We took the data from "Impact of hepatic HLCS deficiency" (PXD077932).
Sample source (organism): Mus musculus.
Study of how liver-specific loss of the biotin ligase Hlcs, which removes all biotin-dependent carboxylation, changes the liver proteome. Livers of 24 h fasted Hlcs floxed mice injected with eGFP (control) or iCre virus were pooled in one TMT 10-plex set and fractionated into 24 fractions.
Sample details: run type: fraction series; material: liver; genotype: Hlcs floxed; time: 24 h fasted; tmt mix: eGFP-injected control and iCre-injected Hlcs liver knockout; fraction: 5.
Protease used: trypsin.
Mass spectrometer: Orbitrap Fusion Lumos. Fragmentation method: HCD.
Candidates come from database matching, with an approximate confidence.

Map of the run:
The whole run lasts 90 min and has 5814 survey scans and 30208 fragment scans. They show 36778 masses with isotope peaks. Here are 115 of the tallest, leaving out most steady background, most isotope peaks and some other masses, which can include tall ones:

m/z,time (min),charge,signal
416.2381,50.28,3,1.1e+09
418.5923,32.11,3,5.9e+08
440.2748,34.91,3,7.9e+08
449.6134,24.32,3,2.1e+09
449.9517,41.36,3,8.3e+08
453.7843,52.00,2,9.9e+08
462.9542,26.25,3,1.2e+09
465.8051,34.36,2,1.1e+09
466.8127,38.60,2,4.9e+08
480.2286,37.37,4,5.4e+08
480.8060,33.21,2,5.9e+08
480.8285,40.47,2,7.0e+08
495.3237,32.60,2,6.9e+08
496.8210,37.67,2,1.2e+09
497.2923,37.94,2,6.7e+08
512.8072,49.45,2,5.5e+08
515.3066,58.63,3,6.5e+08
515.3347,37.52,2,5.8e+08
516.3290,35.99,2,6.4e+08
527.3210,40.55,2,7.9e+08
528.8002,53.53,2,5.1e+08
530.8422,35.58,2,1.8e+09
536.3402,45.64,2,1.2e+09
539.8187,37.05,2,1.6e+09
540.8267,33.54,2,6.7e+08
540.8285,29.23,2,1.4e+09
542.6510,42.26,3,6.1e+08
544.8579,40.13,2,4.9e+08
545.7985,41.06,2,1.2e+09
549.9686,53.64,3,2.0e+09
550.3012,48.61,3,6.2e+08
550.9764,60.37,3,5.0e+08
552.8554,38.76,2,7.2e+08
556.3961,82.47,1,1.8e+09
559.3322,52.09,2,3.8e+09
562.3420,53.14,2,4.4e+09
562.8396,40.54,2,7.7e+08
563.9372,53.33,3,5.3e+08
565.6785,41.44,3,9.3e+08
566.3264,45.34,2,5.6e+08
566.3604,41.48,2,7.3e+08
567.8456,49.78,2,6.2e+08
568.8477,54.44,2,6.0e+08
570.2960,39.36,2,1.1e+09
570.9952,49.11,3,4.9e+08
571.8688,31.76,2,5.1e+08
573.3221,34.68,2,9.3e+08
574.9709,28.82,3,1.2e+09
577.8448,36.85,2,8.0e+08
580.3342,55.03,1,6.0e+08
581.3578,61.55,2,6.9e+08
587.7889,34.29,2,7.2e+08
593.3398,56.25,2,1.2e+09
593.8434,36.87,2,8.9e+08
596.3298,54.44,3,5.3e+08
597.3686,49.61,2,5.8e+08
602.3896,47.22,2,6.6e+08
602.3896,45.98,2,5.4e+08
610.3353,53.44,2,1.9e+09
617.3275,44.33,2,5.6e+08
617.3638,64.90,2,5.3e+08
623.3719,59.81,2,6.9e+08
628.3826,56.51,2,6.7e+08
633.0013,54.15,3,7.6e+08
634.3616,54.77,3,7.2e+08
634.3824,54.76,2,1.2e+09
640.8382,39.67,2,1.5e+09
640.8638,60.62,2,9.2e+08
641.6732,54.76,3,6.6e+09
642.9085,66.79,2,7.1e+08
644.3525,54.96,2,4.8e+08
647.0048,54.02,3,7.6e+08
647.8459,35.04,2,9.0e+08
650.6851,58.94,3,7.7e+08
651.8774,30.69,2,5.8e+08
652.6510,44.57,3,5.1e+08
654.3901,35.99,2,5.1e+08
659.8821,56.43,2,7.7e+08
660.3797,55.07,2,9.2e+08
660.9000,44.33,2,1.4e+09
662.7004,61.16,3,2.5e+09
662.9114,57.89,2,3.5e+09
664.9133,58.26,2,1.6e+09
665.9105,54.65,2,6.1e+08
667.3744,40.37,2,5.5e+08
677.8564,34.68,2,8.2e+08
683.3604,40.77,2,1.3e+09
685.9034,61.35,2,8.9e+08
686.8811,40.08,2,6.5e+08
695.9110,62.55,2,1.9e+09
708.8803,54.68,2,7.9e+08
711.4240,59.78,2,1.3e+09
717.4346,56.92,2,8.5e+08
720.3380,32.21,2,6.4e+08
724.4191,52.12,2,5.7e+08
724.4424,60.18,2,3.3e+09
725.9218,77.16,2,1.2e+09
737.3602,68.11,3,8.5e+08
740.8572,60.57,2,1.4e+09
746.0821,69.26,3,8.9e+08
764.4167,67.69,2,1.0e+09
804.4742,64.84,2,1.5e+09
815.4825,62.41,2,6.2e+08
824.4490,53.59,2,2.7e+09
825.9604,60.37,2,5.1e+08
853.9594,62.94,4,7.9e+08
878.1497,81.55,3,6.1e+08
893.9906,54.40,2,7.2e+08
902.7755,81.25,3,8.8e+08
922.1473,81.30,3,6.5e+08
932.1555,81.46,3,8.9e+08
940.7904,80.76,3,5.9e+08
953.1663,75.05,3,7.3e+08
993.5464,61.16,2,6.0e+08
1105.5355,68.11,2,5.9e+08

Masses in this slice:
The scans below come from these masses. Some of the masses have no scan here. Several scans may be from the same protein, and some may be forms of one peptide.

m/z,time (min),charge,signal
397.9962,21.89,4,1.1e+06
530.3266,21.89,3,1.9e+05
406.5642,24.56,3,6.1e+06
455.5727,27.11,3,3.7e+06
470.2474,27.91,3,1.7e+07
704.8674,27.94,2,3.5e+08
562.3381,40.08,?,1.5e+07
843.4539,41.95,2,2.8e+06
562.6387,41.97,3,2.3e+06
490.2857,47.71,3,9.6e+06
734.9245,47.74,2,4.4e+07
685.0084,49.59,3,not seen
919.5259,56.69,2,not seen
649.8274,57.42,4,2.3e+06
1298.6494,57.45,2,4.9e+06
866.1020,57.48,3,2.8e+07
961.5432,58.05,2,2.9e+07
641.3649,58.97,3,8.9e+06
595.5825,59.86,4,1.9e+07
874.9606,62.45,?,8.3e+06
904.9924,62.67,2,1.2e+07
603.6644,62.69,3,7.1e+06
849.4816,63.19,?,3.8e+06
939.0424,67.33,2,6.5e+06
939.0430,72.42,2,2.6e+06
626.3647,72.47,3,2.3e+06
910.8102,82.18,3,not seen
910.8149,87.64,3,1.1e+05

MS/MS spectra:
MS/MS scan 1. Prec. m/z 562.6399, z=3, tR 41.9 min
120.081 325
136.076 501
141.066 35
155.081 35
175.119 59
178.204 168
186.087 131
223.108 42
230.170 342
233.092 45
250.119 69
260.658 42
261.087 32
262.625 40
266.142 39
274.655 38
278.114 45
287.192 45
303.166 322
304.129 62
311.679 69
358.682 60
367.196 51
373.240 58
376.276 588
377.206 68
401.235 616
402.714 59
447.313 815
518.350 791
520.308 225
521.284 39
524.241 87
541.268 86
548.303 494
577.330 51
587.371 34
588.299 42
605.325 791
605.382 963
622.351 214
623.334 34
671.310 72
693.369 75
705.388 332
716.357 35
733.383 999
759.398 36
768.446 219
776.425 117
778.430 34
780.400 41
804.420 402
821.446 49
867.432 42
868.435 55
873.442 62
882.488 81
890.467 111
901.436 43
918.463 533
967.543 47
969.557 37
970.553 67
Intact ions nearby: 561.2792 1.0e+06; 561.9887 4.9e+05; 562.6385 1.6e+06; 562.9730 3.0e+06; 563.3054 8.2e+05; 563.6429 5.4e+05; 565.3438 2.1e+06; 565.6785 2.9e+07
Match: [TMT6plex]-GNFGQANYSAAK[TMT6plex] (near certain)
From: Peroxisomal multifunctional enzyme type 2 (Hsd17b4, P51660)
Fragment assignments:
120.081: imm. F
136.076: imm. Y
186.087: internal-GQ
230.170: cleaved tag
250.119: internal-NY-CO
278.114: internal-NY
287.192: b1
373.240: a2
376.276: y1
401.235: b2
447.313: y2
518.350: y3
520.308: a3
548.303: b3
577.330: a4
587.371: y4-H2O
588.299: b4-NH3
605.325: b4
605.382: y4
705.388: a5
716.357: b5-NH3
733.383: b5
768.446: y5
776.425: a6
804.420: b6
882.488: y6
890.467: a7
901.436: b7-NH3
918.463: b7

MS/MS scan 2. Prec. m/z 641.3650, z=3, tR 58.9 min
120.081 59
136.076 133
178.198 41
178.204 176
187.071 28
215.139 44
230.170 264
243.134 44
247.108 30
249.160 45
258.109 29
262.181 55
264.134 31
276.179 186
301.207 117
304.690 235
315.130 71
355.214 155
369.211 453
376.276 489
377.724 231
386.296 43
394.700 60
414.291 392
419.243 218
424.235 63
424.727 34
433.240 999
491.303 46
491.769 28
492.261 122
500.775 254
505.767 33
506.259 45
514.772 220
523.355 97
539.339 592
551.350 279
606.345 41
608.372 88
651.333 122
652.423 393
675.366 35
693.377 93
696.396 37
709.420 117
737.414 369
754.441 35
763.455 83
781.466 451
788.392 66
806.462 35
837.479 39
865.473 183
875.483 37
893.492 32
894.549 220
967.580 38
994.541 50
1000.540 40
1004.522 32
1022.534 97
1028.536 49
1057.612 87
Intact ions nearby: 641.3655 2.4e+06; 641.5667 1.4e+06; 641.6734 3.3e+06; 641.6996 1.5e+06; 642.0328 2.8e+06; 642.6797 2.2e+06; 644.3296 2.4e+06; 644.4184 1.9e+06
Match: [TMT6plex]-ALHGEQYLELYK[TMT6plex] (near certain)
From: Peroxisomal multifunctional enzyme type 2 (Hsd17b4, P51660)
Fragment assignments:
136.076: imm. Y
187.071: internal-GE
215.139: internal-LE-CO
230.170: cleaved tag
243.134: internal-LE
258.109: internal-EQ
276.179: b3 2+
301.207: b1
304.690: b4 2+
315.130: internal-GEQ
369.211: b5 2+
376.276: y1
386.296: a2
414.291: b2
424.235: b6-H2O 2+
424.727: b6-NH3 2+
433.240: b6 2+
505.767: b7-H2O 2+
506.259: b7-NH3 2+
514.772: b7 2+
523.355: a3
539.339: y2
551.350: b3
608.372: b4
652.423: y3
709.420: a5
737.414: b5
763.455: y4-H2O
781.466: y4
837.479: a6
865.473: b6
894.549: y5
1000.540: a7
1028.536: b7
1057.612: y6

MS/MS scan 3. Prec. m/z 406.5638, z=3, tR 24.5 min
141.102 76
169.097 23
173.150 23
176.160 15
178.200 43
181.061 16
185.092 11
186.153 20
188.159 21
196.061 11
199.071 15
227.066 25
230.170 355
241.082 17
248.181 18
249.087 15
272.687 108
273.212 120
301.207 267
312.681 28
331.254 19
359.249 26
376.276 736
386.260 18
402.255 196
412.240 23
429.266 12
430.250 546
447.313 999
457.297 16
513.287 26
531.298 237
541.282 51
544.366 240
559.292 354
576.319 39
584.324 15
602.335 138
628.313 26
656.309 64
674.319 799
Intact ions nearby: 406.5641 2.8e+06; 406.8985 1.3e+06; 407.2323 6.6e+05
Match: [TMT6plex]-AEEDPAK[TMT6plex] (near certain)
From: Phosphatidylinositol transfer protein alpha isoform (Pitpna, P53810)
Fragment assignments:
141.102: internal-PA-CO
169.097: internal-PA
230.170: cleaved tag
272.687: y3 2+
273.212: a1
301.207: b1
359.249: y1-NH3
376.276: y1
402.255: a2
412.240: b2-H2O
430.250: b2
447.313: y2
531.298: a3
541.282: b3-H2O
544.366: y3
559.292: b3
656.309: b4-H2O
674.319: b4

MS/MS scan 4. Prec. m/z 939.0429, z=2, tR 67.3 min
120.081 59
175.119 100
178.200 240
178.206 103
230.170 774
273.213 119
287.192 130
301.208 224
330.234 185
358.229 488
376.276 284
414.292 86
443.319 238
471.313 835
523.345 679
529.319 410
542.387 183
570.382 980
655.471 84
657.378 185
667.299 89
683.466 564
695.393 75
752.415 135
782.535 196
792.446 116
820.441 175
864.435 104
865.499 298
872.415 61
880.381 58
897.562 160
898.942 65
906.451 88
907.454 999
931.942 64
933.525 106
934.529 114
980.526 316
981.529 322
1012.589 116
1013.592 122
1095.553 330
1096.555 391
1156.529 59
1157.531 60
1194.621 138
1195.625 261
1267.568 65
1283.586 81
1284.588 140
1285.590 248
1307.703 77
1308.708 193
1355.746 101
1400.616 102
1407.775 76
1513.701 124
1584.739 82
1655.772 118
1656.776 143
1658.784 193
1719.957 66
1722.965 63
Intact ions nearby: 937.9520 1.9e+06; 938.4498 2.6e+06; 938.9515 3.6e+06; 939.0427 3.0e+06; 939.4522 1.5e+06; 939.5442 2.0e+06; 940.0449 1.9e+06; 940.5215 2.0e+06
Match: [TMT6plex]-GALVIVN[Deamidated]DLGGDFK[TMT6plex] (near certain)
From: Peroxisomal multifunctional enzyme type 2 (Hsd17b4, P51660)
Fragment assignments:
120.081: imm. F
230.170: cleaved tag
287.192: b1
330.234: a2
358.229: b2
376.276: y1
443.319: a3
471.313: b3
523.345: y2
542.387: a4
570.382: b4
655.471: a5
683.466: b5
695.393: y4
752.415: y5
782.535: b6
865.499: y6
897.562: b7
980.526: y7
981.529: y7 isotope
1012.589: b8
1013.592: b8 isotope
1095.553: y8
1096.555: y8 isotope
1194.621: y9
1307.703: y10

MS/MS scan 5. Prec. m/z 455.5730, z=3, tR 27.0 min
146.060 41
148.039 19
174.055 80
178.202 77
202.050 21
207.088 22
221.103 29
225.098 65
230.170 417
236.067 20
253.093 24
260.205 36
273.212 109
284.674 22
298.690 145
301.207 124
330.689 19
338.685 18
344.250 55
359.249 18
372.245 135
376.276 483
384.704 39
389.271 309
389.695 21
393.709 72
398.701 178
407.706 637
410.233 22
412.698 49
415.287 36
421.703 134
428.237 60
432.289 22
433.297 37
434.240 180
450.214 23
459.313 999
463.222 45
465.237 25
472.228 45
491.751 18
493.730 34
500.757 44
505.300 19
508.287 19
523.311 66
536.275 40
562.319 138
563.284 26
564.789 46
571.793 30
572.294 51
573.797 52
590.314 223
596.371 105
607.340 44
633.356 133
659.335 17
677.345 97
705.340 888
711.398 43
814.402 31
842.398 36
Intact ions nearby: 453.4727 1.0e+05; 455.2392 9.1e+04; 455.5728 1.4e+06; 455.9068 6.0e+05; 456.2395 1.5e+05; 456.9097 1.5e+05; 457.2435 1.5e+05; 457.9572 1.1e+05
Match: [TMT6plex]-AAW[Dioxidation]DHM[Oxidation]K[TMT6plex] (very likely)
From: Peroxisomal multifunctional enzyme type 2 (Hsd17b4, P51660)
Fragment assignments:
230.170: cleaved tag
273.212: a1
298.690: y3-CH4SO 2+
301.207: b1
330.689: y3 2+
344.250: a2
359.249: y1-NH3
372.245: b2
376.276: y1
412.698: b5-H2O 2+
421.703: b5 2+
434.240: p-CH4SO 3+
459.313: y2-CH4SO
505.300: y2-H2O
523.311: y2
562.319: a3
590.314: b3
596.371: y3-CH4SO
677.345: a4
705.340: b4
711.398: y4-CH4SO
814.402: a5
842.398: b5

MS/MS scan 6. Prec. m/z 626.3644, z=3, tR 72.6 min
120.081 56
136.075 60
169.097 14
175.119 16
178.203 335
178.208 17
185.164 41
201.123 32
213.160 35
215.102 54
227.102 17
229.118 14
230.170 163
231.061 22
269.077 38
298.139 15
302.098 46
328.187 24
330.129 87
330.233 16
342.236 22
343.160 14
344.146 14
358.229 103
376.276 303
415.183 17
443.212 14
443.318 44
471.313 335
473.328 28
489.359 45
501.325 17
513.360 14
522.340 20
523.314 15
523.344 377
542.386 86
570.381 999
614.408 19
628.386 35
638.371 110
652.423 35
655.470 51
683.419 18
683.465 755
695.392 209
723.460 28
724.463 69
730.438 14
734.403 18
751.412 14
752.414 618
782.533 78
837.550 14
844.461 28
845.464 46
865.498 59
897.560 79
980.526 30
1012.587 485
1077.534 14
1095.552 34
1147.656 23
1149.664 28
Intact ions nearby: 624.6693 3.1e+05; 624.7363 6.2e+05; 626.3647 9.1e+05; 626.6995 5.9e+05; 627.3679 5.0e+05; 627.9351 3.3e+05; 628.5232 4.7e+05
The same neutral mass as scan 4, in a different charge state, but 5 min later. Shared peaks include that scan's b8, y1, y2, y4, y5, y6, y7 and y8.
Match: [TMT6plex]-GALVIVN[Deamidated]DLGGDFK[TMT6plex] (near certain)
From: Peroxisomal multifunctional enzyme type 2 (Hsd17b4, P51660)
Fragment assignments:
120.081: imm. F
185.164: internal-LV-CO
201.123: internal-DL-CO
213.160: internal-LV
215.102: internal-VN[Deamidated]
229.118: internal-DL
230.170: cleaved tag
231.061: internal-N[Deamidated]D
328.187: internal-IVN[Deamidated]
330.129: internal-VN[Deamidated]D
330.233: a2
343.160: internal-DLGG
344.146: internal-N[Deamidated]DL
358.229: b2
376.276: y1
443.212: internal-IVN[Deamidated]D
443.318: a3
471.313: b3
523.344: y2
542.386: a4
570.381: b4
638.371: y3
655.470: a5
683.465: b5
695.392: y4
734.403: y5-H2O
752.414: y5
782.533: b6
865.498: y6
897.560: b7
980.526: y7
1012.587: b8
1077.534: y8-H2O
1095.552: y8

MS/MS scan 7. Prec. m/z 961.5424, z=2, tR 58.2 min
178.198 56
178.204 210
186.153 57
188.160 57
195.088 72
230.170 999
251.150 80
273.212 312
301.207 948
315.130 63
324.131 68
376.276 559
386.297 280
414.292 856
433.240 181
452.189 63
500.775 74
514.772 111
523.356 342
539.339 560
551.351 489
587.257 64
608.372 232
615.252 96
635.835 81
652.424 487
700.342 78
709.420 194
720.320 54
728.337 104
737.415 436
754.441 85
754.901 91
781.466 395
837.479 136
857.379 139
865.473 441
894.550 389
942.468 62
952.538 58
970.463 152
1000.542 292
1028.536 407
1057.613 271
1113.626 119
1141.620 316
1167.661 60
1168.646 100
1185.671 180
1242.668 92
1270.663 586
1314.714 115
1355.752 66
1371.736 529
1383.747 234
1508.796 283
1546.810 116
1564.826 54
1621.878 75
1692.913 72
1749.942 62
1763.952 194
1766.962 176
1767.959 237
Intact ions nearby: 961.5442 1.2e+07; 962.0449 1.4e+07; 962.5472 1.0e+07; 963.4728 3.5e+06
The same neutral mass as scan 2, at another charge. The peaks in common include that scan's b7, b7 2+, y1, y2, y3, y4, y5 and y6.
Match: [TMT6plex]-ALHGEQYLELYK[TMT6plex] (near certain)
From: Peroxisomal multifunctional enzyme type 2 (Hsd17b4, P51660)
Fragment assignments:
195.088: internal-HG
230.170: cleaved tag
251.150: internal-LH
273.212: a1
301.207: b1
315.130: internal-GEQ
324.131: internal-HGE
376.276: y1
386.297: a2
414.292: b2
433.240: b6 2+
452.189: internal-HGEQ
514.772: b7 2+
523.356: a3
539.339: y2
551.351: b3
608.372: b4
635.835: b9 2+
652.424: y3
709.420: a5
737.415: b5
754.901: y10 2+
781.466: y4
837.479: a6
865.473: b6
894.550: y5
952.538: p-H2O 2+
1000.542: a7
1028.536: b7
1057.613: y6
1113.626: a8
1141.620: b8
1167.661: y7-H2O
1168.646: y7-NH3
1185.671: y7
1242.668: a9
1270.663: b9
1314.714: y8
1355.752: a10
1371.736: y9
1383.747: b10
1508.796: y10
1546.810: b11
1621.878: y11

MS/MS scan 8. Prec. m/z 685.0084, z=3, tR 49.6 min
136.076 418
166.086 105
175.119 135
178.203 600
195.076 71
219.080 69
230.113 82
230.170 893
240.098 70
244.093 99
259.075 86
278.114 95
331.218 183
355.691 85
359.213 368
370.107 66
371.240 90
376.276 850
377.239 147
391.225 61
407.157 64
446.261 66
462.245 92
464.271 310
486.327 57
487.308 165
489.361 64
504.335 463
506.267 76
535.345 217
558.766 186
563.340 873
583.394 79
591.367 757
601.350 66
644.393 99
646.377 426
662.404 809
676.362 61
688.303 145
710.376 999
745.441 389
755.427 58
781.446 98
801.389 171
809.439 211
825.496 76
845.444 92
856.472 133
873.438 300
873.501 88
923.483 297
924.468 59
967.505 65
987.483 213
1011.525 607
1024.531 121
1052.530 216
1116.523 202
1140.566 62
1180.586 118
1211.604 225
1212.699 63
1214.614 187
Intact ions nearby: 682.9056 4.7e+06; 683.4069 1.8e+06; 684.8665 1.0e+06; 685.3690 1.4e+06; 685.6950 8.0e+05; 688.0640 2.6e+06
Match: [TMT6plex]-FSVM[Oxidation]YNEQM[Oxidation]ASQK[TMT6plex] (near certain)
From: UbiE1 (Tmt1a, Q1XG79)
Fragment assignments:
136.076: imm. Y
219.080: internal-M[Oxidation]A
230.170: cleaved tag
244.093: internal-NE
278.114: internal-YN
376.276: y1
377.239: b1
407.157: internal-YNE
446.261: b2-H2O
464.271: b2
486.327: y2-H2O
487.308: y2-NH3
504.335: y2
535.345: a3
563.340: b3
591.367: y3
644.393: y4-H2O
646.377: b4-CH4SO
662.404: y4
710.376: b4
745.441: y5-CH4SO
809.439: y5
845.444: a5
873.438: b5
873.501: y6-CH4SO
923.483: b6-CH4SO
987.483: b6
1052.530: b7-CH4SO
1116.523: b7
1180.586: y8

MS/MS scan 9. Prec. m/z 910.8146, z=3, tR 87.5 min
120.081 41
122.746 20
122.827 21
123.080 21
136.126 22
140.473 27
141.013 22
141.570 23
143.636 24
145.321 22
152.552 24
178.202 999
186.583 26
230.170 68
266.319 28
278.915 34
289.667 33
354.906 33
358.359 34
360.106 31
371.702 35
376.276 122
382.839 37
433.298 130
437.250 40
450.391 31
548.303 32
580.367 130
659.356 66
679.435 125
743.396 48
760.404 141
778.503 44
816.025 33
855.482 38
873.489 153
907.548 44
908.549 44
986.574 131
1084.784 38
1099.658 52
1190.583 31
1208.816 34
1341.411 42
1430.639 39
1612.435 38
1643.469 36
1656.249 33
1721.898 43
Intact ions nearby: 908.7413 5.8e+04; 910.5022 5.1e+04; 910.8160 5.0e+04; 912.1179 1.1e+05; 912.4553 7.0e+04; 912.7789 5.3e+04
Match: [TMT6plex]-GSADVTIIISDEDFMEVVFGK[TMT6plex] (near certain)
From: Peroxisomal multifunctional enzyme type 2 (Hsd17b4, P51660)
Fragment assignments:
120.081: imm. F
230.170: cleaved tag
360.106: internal-DED
376.276: y1
433.298: y2
580.367: y3
659.356: b5
679.435: y4
760.404: b6
778.503: y5
855.482: b7-H2O
873.489: b7
907.548: y6
908.549: y6 isotope
986.574: b8
1099.658: b9

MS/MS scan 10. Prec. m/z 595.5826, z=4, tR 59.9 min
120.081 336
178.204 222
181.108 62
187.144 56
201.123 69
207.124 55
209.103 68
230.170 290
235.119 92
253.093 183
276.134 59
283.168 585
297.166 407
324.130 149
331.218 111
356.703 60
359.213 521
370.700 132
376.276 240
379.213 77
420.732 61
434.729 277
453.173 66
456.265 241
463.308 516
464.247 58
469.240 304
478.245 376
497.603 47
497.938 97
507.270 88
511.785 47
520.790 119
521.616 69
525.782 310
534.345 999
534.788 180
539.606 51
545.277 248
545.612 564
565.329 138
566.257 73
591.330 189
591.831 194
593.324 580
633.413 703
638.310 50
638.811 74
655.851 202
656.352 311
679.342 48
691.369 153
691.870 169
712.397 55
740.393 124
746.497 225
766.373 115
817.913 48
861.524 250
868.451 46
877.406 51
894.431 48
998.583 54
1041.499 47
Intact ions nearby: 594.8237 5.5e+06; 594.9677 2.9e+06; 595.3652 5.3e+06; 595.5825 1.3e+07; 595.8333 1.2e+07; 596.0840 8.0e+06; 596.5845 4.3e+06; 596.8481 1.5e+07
Match: [TMT6plex]-EPHFQSLLEAHDIVASK[TMT6plex] (near certain)
From: Protein PALS2 (Pals2, Q9JLB0)
Fragment assignments:
120.081: imm. F
181.108: internal-AH-CO
201.123: internal-SL
207.124: internal-PH-CO
209.103: internal-AH
230.170: cleaved tag
235.119: internal-PH
253.093: internal-HD
276.134: internal-FQ
297.166: b3 2+
324.130: internal-AHD
331.218: a1
359.213: b1
370.700: b4 2+
376.276: y1
434.729: b5 2+
453.173: internal-EAHD
456.265: b2
463.308: y2
469.240: b6-H2O 2+
478.245: b6 2+
525.782: b7-H2O 2+
534.345: y3
534.788: b7 2+
545.277: b12 3+
565.329: a3
591.330: b8 2+
591.831: b8 2+ isotope
593.324: b3
633.413: y4
655.851: b9 2+
656.352: b9 2+ isotope
691.369: b10 2+
691.870: b10 2+ isotope
712.397: a4
740.393: b4
746.497: y5
861.524: y6
868.451: b5
998.583: y7

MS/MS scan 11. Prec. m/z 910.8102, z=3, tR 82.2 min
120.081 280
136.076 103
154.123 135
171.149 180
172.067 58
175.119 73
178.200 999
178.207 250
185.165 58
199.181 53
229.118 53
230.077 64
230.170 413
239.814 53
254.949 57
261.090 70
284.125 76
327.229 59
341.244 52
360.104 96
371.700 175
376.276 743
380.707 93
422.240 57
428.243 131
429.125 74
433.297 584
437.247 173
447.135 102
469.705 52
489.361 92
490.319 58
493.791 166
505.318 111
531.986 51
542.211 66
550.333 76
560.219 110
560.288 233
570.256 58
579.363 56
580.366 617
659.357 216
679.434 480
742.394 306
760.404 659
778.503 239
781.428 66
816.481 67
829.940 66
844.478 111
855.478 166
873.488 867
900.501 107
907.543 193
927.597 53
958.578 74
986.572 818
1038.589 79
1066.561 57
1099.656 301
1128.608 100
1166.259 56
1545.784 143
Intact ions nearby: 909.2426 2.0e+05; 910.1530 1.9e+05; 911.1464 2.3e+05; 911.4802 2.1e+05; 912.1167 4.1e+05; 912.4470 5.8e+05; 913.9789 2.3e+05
Same precursor as scan 9, but 5 min earlier. Recurring here: scan 9's b8, b9, y1, y2, y3, y4, y5 and y6.
Match: [TMT6plex]-GSADVTIIISDEDFMEVVFGK[TMT6plex] (very likely)
From: Peroxisomal multifunctional enzyme type 2 (Hsd17b4, P51660)
Fragment assignments:
120.081: imm. F
229.118: internal-EV
230.170: cleaved tag
261.090: internal-ME
360.104: internal-DED
376.276: y1
433.297: y2
447.135: internal-SDED
560.288: b4
580.366: y3
659.357: b5
679.434: y4
742.394: b6-H2O
760.404: b6
778.503: y5
855.478: b7-H2O
873.488: b7
907.543: y6
958.578: a8
986.572: b8
1038.589: y7
1099.656: b9
1545.784: b13

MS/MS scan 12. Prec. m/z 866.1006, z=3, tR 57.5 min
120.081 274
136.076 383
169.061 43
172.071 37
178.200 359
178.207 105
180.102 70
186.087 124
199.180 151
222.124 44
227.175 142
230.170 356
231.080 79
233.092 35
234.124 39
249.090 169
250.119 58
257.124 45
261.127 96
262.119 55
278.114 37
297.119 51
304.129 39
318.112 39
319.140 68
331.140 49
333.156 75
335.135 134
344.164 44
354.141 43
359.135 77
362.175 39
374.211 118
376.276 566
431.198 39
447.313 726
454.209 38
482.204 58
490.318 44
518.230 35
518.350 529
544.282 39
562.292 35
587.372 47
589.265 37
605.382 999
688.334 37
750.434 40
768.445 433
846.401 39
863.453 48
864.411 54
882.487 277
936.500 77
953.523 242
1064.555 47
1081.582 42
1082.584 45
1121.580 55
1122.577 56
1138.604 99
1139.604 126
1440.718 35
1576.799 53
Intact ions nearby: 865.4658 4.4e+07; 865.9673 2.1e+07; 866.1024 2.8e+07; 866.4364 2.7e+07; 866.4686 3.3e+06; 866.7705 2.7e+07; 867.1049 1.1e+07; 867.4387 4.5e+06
Against scan 1, the neutral mass is about 910.38 Da heavier. The peaks in common include scan 1's y1, y2, y3, y4, y5 and y6.
Match: ILM[Oxidation]TSSASGIYGNFGQANYSAAK[TMT6plex] (near certain)
From: Peroxisomal multifunctional enzyme type 2 (Hsd17b4, P51660)
Fragment assignments:
120.081: imm. F
136.076: imm. Y
172.071: internal-GN
186.087: internal-GQ
199.180: a2
227.175: b2
230.170: cleaved tag
231.080: internal-M[Oxidation]T-H2O
234.124: internal-NF-CO
249.090: internal-M[Oxidation]T
250.119: internal-NY-CO
257.124: internal-GQA
261.127: internal-LM[Oxidation]
262.119: internal-NF
278.114: internal-NY
319.140: internal-GNF
333.156: internal-FGQ
335.135: internal-YGN
344.164: internal-LM[Oxidation]T-H2O
362.175: internal-LM[Oxidation]T
374.211: b3
376.276: y1
447.313: y2
482.204: internal-YGNF
518.350: y3
544.282: b5-H2O
562.292: b5
587.372: y4-H2O
605.382: y4
750.434: y5-H2O
768.445: y5
846.401: b9-H2O
864.411: b9
882.487: y6
936.500: y7-NH3
953.523: y7
1064.555: y8-NH3
1081.582: y8
1082.584: y8 isotope
1121.580: y9-NH3
1122.577: y9-NH3 isotope
1138.604: y9
1139.604: y9 isotope

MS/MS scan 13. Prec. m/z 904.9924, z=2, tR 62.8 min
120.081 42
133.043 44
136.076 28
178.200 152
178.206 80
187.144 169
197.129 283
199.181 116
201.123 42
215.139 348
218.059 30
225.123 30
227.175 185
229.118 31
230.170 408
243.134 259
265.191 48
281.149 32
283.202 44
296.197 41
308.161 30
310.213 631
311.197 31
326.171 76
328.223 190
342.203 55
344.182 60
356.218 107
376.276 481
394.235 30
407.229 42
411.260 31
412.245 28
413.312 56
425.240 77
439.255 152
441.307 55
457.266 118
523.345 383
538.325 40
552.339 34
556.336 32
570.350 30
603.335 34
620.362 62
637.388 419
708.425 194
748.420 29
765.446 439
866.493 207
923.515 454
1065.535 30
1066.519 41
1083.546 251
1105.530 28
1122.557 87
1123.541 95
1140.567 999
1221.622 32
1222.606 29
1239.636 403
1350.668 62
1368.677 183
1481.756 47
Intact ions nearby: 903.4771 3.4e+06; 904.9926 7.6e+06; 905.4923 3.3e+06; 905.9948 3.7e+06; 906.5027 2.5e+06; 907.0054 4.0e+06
Match: LTLLEVGC[Carbamidomethyl]GTGANFK[TMT6plex] (near certain)
From: UbiE1 (Tmt1a, Q1XG79)
Fragment assignments:
120.081: imm. F
133.043: imm. C(cam)
187.144: a2
197.129: b2-H2O
199.181: internal-LL-CO
201.123: internal-EV-CO
215.139: b2
218.059: internal-GC[Carbamidomethyl]
225.123: internal-LE-H2O
227.175: internal-LL
229.118: internal-EV
230.170: cleaved tag
243.134: internal-LE
310.213: b3-H2O
328.223: b3
342.203: internal-LEV
356.218: internal-LLE
376.276: y1
413.312: a4
441.307: b4
457.266: internal-TLLE
523.345: y2
552.339: b5-H2O
570.350: b5
620.362: y3-NH3
637.388: y3
708.425: y4
748.420: y5-NH3
765.446: y5
866.493: y6
923.515: y7
1065.535: y8-H2O
1066.519: y8-NH3
1083.546: y8
1122.557: y9-H2O
1123.541: y9-NH3
1140.567: y9
1221.622: y10-H2O
1222.606: y10-NH3
1239.636: y10
1350.668: y11-H2O
1368.677: y11
1481.756: y12

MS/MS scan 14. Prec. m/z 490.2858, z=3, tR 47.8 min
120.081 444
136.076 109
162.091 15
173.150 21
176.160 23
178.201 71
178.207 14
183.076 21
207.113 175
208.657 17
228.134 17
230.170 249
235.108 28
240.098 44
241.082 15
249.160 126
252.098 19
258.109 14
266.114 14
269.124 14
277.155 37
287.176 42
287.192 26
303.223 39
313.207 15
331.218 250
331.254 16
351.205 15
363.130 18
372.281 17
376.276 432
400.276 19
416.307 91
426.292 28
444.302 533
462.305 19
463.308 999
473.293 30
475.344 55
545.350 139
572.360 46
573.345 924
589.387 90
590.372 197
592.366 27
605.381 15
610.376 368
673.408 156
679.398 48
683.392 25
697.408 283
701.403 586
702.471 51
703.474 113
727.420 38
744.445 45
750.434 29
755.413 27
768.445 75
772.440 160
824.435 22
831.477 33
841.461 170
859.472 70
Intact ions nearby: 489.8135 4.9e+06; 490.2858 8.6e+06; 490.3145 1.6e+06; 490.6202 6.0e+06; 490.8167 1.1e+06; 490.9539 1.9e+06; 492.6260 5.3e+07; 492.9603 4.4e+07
Match: [TMT6plex]-TIEQASFSK[TMT6plex] (near certain)
From: UbiE1 (Tmt1a, Q1XG79)
Fragment assignments:
120.081: imm. F
207.113: internal-SF-CO
230.170: cleaved tag
235.108: internal-SF
240.098: internal-EQ-H2O
258.109: internal-EQ
303.223: a1
331.218: b1
376.276: y1
416.307: a2
426.292: b2-H2O
444.302: b2
463.308: y2
545.350: a3
573.345: b3
592.366: y3-H2O
610.376: y3
673.408: a4
679.398: y4-H2O
683.392: b4-H2O
697.408: y4
701.403: b4
744.445: a5
750.434: y5-H2O
755.413: b5-NH3
768.445: y5
772.440: b5
831.477: a6
841.461: b6-H2O
859.472: b6

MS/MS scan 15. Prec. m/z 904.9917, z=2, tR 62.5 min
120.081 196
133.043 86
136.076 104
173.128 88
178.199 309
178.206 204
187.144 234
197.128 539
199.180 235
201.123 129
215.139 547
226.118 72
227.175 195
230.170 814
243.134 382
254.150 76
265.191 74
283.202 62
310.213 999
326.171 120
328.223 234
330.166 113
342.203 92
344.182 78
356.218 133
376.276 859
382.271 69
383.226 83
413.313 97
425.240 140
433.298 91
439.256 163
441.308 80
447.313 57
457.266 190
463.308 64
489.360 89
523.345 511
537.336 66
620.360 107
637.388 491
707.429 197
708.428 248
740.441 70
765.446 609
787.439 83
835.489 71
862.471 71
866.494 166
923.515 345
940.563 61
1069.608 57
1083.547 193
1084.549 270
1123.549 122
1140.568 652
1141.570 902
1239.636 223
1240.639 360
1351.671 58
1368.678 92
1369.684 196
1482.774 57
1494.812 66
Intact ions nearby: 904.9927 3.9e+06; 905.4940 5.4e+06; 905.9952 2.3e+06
The same precursor as scan 13 and at about the same time. The peaks in common include that scan's y4, y5, y6, y7, y8, y9, y10 and y11.
Match: LTLLEVGC[Carbamidomethyl]GTGANFK[TMT6plex] (near certain)
From: UbiE1 (Tmt1a, Q1XG79)
Fragment assignments:
120.081: imm. F
133.043: imm. C(cam)
187.144: a2
197.128: b2-H2O
199.180: internal-LL-CO
215.139: b2
227.175: internal-LL
230.170: cleaved tag
243.134: internal-LE
310.213: b3-H2O
328.223: b3
342.203: internal-LEV
356.218: internal-LLE
376.276: y1
413.313: a4
441.308: b4
457.266: internal-TLLE
523.345: y2
620.360: y3-NH3
637.388: y3
708.428: y4
765.446: y5
866.494: y6
923.515: y7
1083.547: y8
1123.549: y9-NH3
1140.568: y9
1141.570: y9 isotope
1239.636: y10
1368.678: y11

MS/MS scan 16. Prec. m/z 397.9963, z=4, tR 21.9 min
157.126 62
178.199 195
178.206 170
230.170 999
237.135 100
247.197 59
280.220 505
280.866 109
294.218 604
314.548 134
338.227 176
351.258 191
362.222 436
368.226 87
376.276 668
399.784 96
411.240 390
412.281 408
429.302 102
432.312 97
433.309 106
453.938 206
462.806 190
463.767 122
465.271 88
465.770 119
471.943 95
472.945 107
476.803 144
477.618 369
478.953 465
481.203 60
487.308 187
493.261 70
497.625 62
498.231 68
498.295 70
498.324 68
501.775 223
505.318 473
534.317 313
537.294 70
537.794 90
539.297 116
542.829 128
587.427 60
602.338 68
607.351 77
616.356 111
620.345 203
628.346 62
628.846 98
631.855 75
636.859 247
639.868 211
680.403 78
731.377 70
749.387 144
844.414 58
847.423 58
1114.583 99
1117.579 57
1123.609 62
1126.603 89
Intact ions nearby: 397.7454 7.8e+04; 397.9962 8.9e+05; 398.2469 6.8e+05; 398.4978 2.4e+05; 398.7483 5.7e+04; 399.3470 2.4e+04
Match: [TMT6plex]-K[TMT6plex]PREDEK[TMT6plex] (near certain)
From: Protein PALS2 (Pals2, Q9JLB0)
Fragment assignments:
230.170: cleaved tag
280.866: b3 3+
294.218: b1 2+
362.222: b5 3+
376.276: y1
412.281: b3-NH3 2+
476.803: b4-NH3 2+
487.308: y2-H2O
493.261: y6-NH3 2+
498.231: internal-PRED
501.775: y6 2+
505.318: y2
534.317: b5-NH3 2+
542.829: b5 2+
587.427: b1
602.338: y3-H2O
607.351: b6 2+
620.345: y3
731.377: y4-H2O
749.387: y4

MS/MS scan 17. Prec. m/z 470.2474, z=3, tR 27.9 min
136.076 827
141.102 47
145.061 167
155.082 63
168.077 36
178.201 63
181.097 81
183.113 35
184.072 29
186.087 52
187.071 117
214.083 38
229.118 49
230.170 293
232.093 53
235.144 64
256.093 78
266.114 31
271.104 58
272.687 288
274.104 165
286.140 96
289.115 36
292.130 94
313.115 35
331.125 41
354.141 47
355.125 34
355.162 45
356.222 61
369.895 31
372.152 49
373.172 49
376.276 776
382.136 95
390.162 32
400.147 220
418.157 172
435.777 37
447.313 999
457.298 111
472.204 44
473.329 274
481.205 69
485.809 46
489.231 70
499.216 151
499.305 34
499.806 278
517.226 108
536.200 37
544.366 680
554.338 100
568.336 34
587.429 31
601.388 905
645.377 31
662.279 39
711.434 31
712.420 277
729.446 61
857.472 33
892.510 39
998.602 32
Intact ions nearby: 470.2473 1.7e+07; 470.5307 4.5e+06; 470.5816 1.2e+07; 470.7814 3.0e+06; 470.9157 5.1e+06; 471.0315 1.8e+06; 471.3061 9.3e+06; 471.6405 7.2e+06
Match: SGSGEVYQGPAK[TMT6plex] (near certain)
From: Peroxisomal multifunctional enzyme type 2 (Hsd17b4, P51660)
Fragment assignments:
136.076: imm. Y
145.061: b2
155.082: internal-GP
186.087: internal-QG
187.071: internal-GE
214.083: b3-H2O
229.118: internal-EV
230.170: cleaved tag
232.093: b3
256.093: internal-SGE-H2O
271.104: b4-H2O
272.687: y3 2+
274.104: internal-SGE
286.140: internal-GEV
289.115: b4
292.130: internal-YQ
331.125: internal-GSGE
373.172: internal-SGEV
376.276: y1
390.162: a5
400.147: b5-H2O
418.157: b5
447.313: y2
489.231: a6
499.216: b6-H2O
517.226: b6
544.366: y3
601.388: y4
662.279: b7-H2O
712.420: y5-NH3
729.446: y5
892.510: y6

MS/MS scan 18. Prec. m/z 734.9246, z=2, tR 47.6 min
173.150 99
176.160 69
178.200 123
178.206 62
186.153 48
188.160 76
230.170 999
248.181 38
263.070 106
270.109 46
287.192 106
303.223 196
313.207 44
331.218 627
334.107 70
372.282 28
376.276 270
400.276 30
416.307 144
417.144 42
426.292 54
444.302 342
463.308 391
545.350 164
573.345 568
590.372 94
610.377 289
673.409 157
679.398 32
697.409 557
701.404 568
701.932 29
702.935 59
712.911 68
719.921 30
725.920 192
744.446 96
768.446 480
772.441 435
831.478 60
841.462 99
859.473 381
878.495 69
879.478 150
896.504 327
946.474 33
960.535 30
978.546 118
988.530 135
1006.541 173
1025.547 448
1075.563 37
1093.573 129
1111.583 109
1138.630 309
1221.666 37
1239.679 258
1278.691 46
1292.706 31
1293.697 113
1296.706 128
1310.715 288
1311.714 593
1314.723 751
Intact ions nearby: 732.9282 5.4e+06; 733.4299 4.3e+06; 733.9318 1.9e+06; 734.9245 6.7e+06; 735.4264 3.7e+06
The same neutral mass as scan 14, at another charge and at about the same time. Recurring here: that scan's b4, b5, b6, y1, y2, y3, y4 and y5.
Match: [TMT6plex]-TIEQASFSK[TMT6plex] (near certain)
From: UbiE1 (Tmt1a, Q1XG79)
Fragment assignments:
230.170: cleaved tag
303.223: a1
331.218: b1
376.276: y1
416.307: a2
426.292: b2-H2O
444.302: b2
463.308: y2
545.350: a3
573.345: b3
610.377: y3
673.409: a4
679.398: y4-H2O
697.409: y4
701.404: b4
725.920: p-H2O 2+
744.446: a5
768.446: y5
772.441: b5
831.478: a6
841.462: b6-H2O
859.473: b6
878.495: y6-H2O
879.478: y6-NH3
896.504: y6
978.546: a7
988.530: b7-H2O
1006.541: b7
1025.547: y7
1075.563: b8-H2O
1093.573: b8
1138.630: y8

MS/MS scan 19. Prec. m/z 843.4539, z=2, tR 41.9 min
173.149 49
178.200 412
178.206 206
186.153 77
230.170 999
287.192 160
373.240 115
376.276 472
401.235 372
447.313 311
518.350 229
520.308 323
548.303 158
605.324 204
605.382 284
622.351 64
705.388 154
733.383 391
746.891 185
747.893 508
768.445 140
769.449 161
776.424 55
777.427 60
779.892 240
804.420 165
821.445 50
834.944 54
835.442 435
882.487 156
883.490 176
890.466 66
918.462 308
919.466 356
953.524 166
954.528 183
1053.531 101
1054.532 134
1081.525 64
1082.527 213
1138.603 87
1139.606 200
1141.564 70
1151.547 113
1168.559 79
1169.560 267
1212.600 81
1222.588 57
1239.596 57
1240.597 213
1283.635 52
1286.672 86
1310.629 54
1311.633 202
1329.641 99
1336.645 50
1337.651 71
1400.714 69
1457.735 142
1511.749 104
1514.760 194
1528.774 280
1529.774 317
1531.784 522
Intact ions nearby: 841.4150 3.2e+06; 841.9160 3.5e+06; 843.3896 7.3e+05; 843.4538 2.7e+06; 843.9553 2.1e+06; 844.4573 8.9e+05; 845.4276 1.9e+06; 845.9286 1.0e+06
Same neutral mass as scan 1, at another charge and at about the same time. Recurring here: scan 1's b6, b7, y1, y2, y3, y4, y5 and y6.
Match: [TMT6plex]-GNFGQANYSAAK[TMT6plex] (near certain)
From: Peroxisomal multifunctional enzyme type 2 (Hsd17b4, P51660)
Fragment assignments:
230.170: cleaved tag
287.192: b1
373.240: a2
376.276: y1
401.235: b2
447.313: y2
518.350: y3
520.308: a3
548.303: b3
605.324: b4
605.382: y4
705.388: a5
733.383: b5
768.445: y5
776.424: a6
804.420: b6
834.944: p-NH3 2+
882.487: y6
883.490: y6 isotope
890.466: a7
918.462: b7
919.466: b7 isotope
953.524: y7
954.528: y7 isotope
1053.531: a8
1081.525: b8
1138.603: y9
1168.559: b9
1239.596: b10
1310.629: b11

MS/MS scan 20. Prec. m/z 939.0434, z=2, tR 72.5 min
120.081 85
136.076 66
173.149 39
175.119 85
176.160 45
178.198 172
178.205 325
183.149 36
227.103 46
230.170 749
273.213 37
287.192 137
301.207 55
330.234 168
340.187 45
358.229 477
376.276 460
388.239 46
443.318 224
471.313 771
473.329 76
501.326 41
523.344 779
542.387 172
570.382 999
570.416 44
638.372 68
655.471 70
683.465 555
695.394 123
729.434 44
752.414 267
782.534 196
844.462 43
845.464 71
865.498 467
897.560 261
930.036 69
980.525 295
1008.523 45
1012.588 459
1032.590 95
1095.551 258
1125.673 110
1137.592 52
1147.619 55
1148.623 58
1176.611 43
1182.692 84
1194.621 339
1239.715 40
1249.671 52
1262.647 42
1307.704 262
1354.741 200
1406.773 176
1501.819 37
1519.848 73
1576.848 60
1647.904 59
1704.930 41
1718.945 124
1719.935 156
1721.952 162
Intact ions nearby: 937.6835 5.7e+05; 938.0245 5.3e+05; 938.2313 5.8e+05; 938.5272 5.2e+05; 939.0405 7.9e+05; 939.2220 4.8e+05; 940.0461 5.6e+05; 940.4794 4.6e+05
Same neutral mass as scan 6, in a different charge state and at about the same time. Shared peaks include scan 6's y1, y2, y3, y4, y5, y6, y7 and y8.
Match: [TMT6plex]-GALVIVN[Deamidated]DLGGDFK[TMT6plex] (near certain)
From: Peroxisomal multifunctional enzyme type 2 (Hsd17b4, P51660)
Fragment assignments:
120.081: imm. F
230.170: cleaved tag
287.192: b1
330.234: a2
358.229: b2
376.276: y1
443.318: a3
471.313: b3
523.344: y2
542.387: a4
570.382: b4
638.372: y3
655.471: a5
683.465: b5
695.394: y4
752.414: y5
782.534: b6
865.498: y6
897.560: b7
930.036: p-H2O 2+
980.525: y7
1012.588: b8
1095.551: y8
1125.673: b9
1176.611: y9-H2O
1182.692: b10
1194.621: y9
1239.715: b11
1307.704: y10
1354.741: b12
1406.773: y11
1501.819: b13
1519.848: y12

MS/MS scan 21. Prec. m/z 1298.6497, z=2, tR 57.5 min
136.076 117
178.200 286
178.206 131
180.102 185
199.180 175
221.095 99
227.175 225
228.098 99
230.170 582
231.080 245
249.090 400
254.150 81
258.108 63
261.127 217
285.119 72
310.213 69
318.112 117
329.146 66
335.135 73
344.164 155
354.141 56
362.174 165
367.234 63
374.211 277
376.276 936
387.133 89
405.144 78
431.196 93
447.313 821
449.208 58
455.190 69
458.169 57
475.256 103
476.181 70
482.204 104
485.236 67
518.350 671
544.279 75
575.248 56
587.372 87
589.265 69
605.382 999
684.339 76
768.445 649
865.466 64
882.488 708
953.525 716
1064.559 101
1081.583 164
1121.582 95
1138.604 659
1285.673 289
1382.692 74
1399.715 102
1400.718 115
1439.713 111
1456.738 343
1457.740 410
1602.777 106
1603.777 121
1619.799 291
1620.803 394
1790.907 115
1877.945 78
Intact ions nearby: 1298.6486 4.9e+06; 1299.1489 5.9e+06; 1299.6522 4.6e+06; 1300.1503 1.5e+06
The same neutral mass as scan 12, in a different charge state and at about the same time. The peaks in common include that scan's y2, y3, y4, y5, y6, y7, y8 and y9.
Match: ILM[Oxidation]TSSASGIYGNFGQANYSAAK[TMT6plex] (near certain)
From: Peroxisomal multifunctional enzyme type 2 (Hsd17b4, P51660)
Fragment assignments:
136.076: imm. Y
199.180: a2
221.095: internal-M[Oxidation]T-CO
227.175: b2
230.170: cleaved tag
231.080: internal-M[Oxidation]T-H2O
249.090: internal-M[Oxidation]T
261.127: internal-LM[Oxidation]
310.213: b3-CH4SO
335.135: internal-YGN
344.164: internal-LM[Oxidation]T-H2O
362.174: internal-LM[Oxidation]T
374.211: b3
376.276: y1
447.313: y2
449.208: internal-LM[Oxidation]TS
475.256: b4
482.204: internal-YGNF
518.350: y3
544.279: b5-H2O
587.372: y4-H2O
605.382: y4
768.445: y5
865.466: y6-NH3
882.488: y6
953.525: y7
1064.559: y8-NH3
1081.583: y8
1121.582: y9-NH3
1138.604: y9
1285.673: y10
1382.692: y11-NH3
1399.715: y11
1400.718: y11 isotope
1439.713: y12-NH3
1456.738: y12
1457.740: y12 isotope
1602.777: y13-NH3
1603.777: y13-NH3 isotope
1619.799: y13
1620.803: y13 isotope

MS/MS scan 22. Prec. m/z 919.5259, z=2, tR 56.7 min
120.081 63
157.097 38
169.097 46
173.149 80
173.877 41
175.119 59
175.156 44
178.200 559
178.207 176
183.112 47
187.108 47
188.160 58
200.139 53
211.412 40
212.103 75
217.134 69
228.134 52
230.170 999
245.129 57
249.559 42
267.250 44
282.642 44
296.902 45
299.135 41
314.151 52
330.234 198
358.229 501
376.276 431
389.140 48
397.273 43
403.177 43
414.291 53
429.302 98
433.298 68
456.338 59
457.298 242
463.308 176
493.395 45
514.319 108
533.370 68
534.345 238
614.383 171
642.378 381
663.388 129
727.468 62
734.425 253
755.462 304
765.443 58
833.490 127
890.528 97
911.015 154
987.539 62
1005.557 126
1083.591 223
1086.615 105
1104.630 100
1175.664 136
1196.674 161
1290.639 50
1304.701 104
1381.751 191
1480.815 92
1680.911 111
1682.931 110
Match: [TMT6plex]-QVGQLYSVAEASK[TMT6plex] (near certain)
From: Phosphatidylinositol transfer protein alpha isoform (Pitpna, P53810) (or a close relative)
Fragment assignments:
157.097: internal-VG
169.097: internal-SV-H2O
187.108: internal-SV
230.170: cleaved tag
330.234: a1
358.229: b1
376.276: y1
429.302: a2
457.298: b2
463.308: y2
514.319: b3
534.345: y3
614.383: a4
642.378: b4
663.388: y4
727.468: a5
734.425: y5
755.462: b5
833.490: y6
911.015: p-NH3 2+
987.539: b7-H2O
1005.557: b7
1083.591: y8
1086.615: b8-H2O
1104.630: b8
1175.664: b9
1196.674: y9
1304.701: b10
1381.751: y11
1480.815: y12

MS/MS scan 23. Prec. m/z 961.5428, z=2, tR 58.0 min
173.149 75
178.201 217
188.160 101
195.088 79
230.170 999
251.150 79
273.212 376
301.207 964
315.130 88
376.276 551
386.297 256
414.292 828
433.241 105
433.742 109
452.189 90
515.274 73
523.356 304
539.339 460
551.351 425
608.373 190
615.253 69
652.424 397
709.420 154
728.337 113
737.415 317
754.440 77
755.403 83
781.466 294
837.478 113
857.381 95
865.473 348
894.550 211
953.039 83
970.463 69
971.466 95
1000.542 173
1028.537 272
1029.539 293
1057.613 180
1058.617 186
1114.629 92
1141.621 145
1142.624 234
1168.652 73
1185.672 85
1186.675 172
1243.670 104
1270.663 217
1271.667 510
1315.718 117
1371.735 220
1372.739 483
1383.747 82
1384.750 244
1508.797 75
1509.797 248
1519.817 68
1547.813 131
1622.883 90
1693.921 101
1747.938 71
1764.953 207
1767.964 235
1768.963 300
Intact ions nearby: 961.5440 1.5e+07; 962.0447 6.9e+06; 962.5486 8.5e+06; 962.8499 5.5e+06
Same precursor as scan 7 and at about the same time. The peaks in common include scan 7's y2, y3, y4, y5, y6, y7, y9 and y10.
Match: [TMT6plex]-ALHGEQYLELYK[TMT6plex] (near certain)
From: Peroxisomal multifunctional enzyme type 2 (Hsd17b4, P51660)
Fragment assignments:
195.088: internal-HG
230.170: cleaved tag
251.150: internal-LH
273.212: a1
301.207: b1
315.130: internal-GEQ
376.276: y1
386.297: a2
414.292: b2
433.241: b6 2+
433.742: b6 2+ isotope
452.189: internal-HGEQ
523.356: a3
539.339: y2
551.351: b3
608.373: b4
652.424: y3
709.420: a5
737.415: b5
781.466: y4
837.478: a6
865.473: b6
894.550: y5
953.039: p-NH3 2+
1000.542: a7
1028.537: b7
1029.539: b7 isotope
1057.613: y6
1058.617: y6 isotope
1141.621: b8
1168.652: y7-NH3
1185.672: y7
1270.663: b9
1371.735: y9
1383.747: b10
1508.797: y10

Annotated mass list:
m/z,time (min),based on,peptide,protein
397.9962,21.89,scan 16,[TMT6plex]-K[TMT6plex]PREDEK[TMT6plex],Pals2
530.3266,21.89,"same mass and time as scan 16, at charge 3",[TMT6plex]-K[TMT6plex]PREDEK[TMT6plex],Pals2
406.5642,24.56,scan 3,[TMT6plex]-AEEDPAK[TMT6plex],Pitpna
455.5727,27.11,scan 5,[TMT6plex]-AAW[Dioxidation]DHM[Oxidation]K[TMT6plex],Hsd17b4
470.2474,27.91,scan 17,SGSGEVYQGPAK[TMT6plex],Hsd17b4
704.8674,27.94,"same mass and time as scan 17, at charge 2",SGSGEVYQGPAK[TMT6plex],Hsd17b4
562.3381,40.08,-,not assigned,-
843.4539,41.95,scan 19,[TMT6plex]-GNFGQANYSAAK[TMT6plex],Hsd17b4
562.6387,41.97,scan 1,[TMT6plex]-GNFGQANYSAAK[TMT6plex],Hsd17b4
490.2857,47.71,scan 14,[TMT6plex]-TIEQASFSK[TMT6plex],Tmt1a
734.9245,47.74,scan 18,[TMT6plex]-TIEQASFSK[TMT6plex],Tmt1a
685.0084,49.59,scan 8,[TMT6plex]-FSVM[Oxidation]YNEQM[Oxidation]ASQK[TMT6plex],Tmt1a
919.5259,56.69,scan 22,[TMT6plex]-QVGQLYSVAEASK[TMT6plex],Pitpna (or a close relative)
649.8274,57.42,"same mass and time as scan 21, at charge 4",ILM[Oxidation]TSSASGIYGNFGQANYSAAK[TMT6plex],Hsd17b4
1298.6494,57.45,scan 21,ILM[Oxidation]TSSASGIYGNFGQANYSAAK[TMT6plex],Hsd17b4
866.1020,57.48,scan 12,ILM[Oxidation]TSSASGIYGNFGQANYSAAK[TMT6plex],Hsd17b4
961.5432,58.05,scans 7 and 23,[TMT6plex]-ALHGEQYLELYK[TMT6plex],Hsd17b4
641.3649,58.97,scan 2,[TMT6plex]-ALHGEQYLELYK[TMT6plex],Hsd17b4
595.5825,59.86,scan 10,[TMT6plex]-EPHFQSLLEAHDIVASK[TMT6plex],Pals2
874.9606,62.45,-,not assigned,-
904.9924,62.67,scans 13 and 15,LTLLEVGC[Carbamidomethyl]GTGANFK[TMT6plex],Tmt1a
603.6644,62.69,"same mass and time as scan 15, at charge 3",LTLLEVGC[Carbamidomethyl]GTGANFK[TMT6plex],Tmt1a
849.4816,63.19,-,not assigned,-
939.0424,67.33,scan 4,[TMT6plex]-GALVIVN[Deamidated]DLGGDFK[TMT6plex],Hsd17b4
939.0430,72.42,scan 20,[TMT6plex]-GALVIVN[Deamidated]DLGGDFK[TMT6plex],Hsd17b4
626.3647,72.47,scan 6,[TMT6plex]-GALVIVN[Deamidated]DLGGDFK[TMT6plex],Hsd17b4
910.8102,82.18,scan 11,[TMT6plex]-GSADVTIIISDEDFMEVVFGK[TMT6plex],Hsd17b4
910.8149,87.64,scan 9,[TMT6plex]-GSADVTIIISDEDFMEVVFGK[TMT6plex],Hsd17b4

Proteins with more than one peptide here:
- Scans 1, 2, 4, 5, 6, 7, 9, 11, 12, 17, 19, 20, 21 and 23: 7 peptides of Peroxisomal multifunctional enzyme type 2 (Hsd17b4, P51660). These scans cover residues 33-46, 133-139, 146-168, 403-414 and 669-701 of its 735 residues.
- Scans 3 and 22: 2 peptides of Phosphatidylinositol transfer protein alpha isoform (Pitpna, P53810). These scans cover residues 19-31 and 157-163 of its 271 residues. 1 of the peptides could also come from a close relative.
- Scans 8, 13, 14, 15 and 18: 3 peptides of UbiE1 (Tmt1a, Q1XG79). These scans cover residues 43-55, 72-86 and 211-219 of its 246 residues.
- Scans 10 and 16: 2 peptides of Protein PALS2 (Pals2, Q9JLB0). These scans cover residues 86-102 and 389-395 of its 553 residues.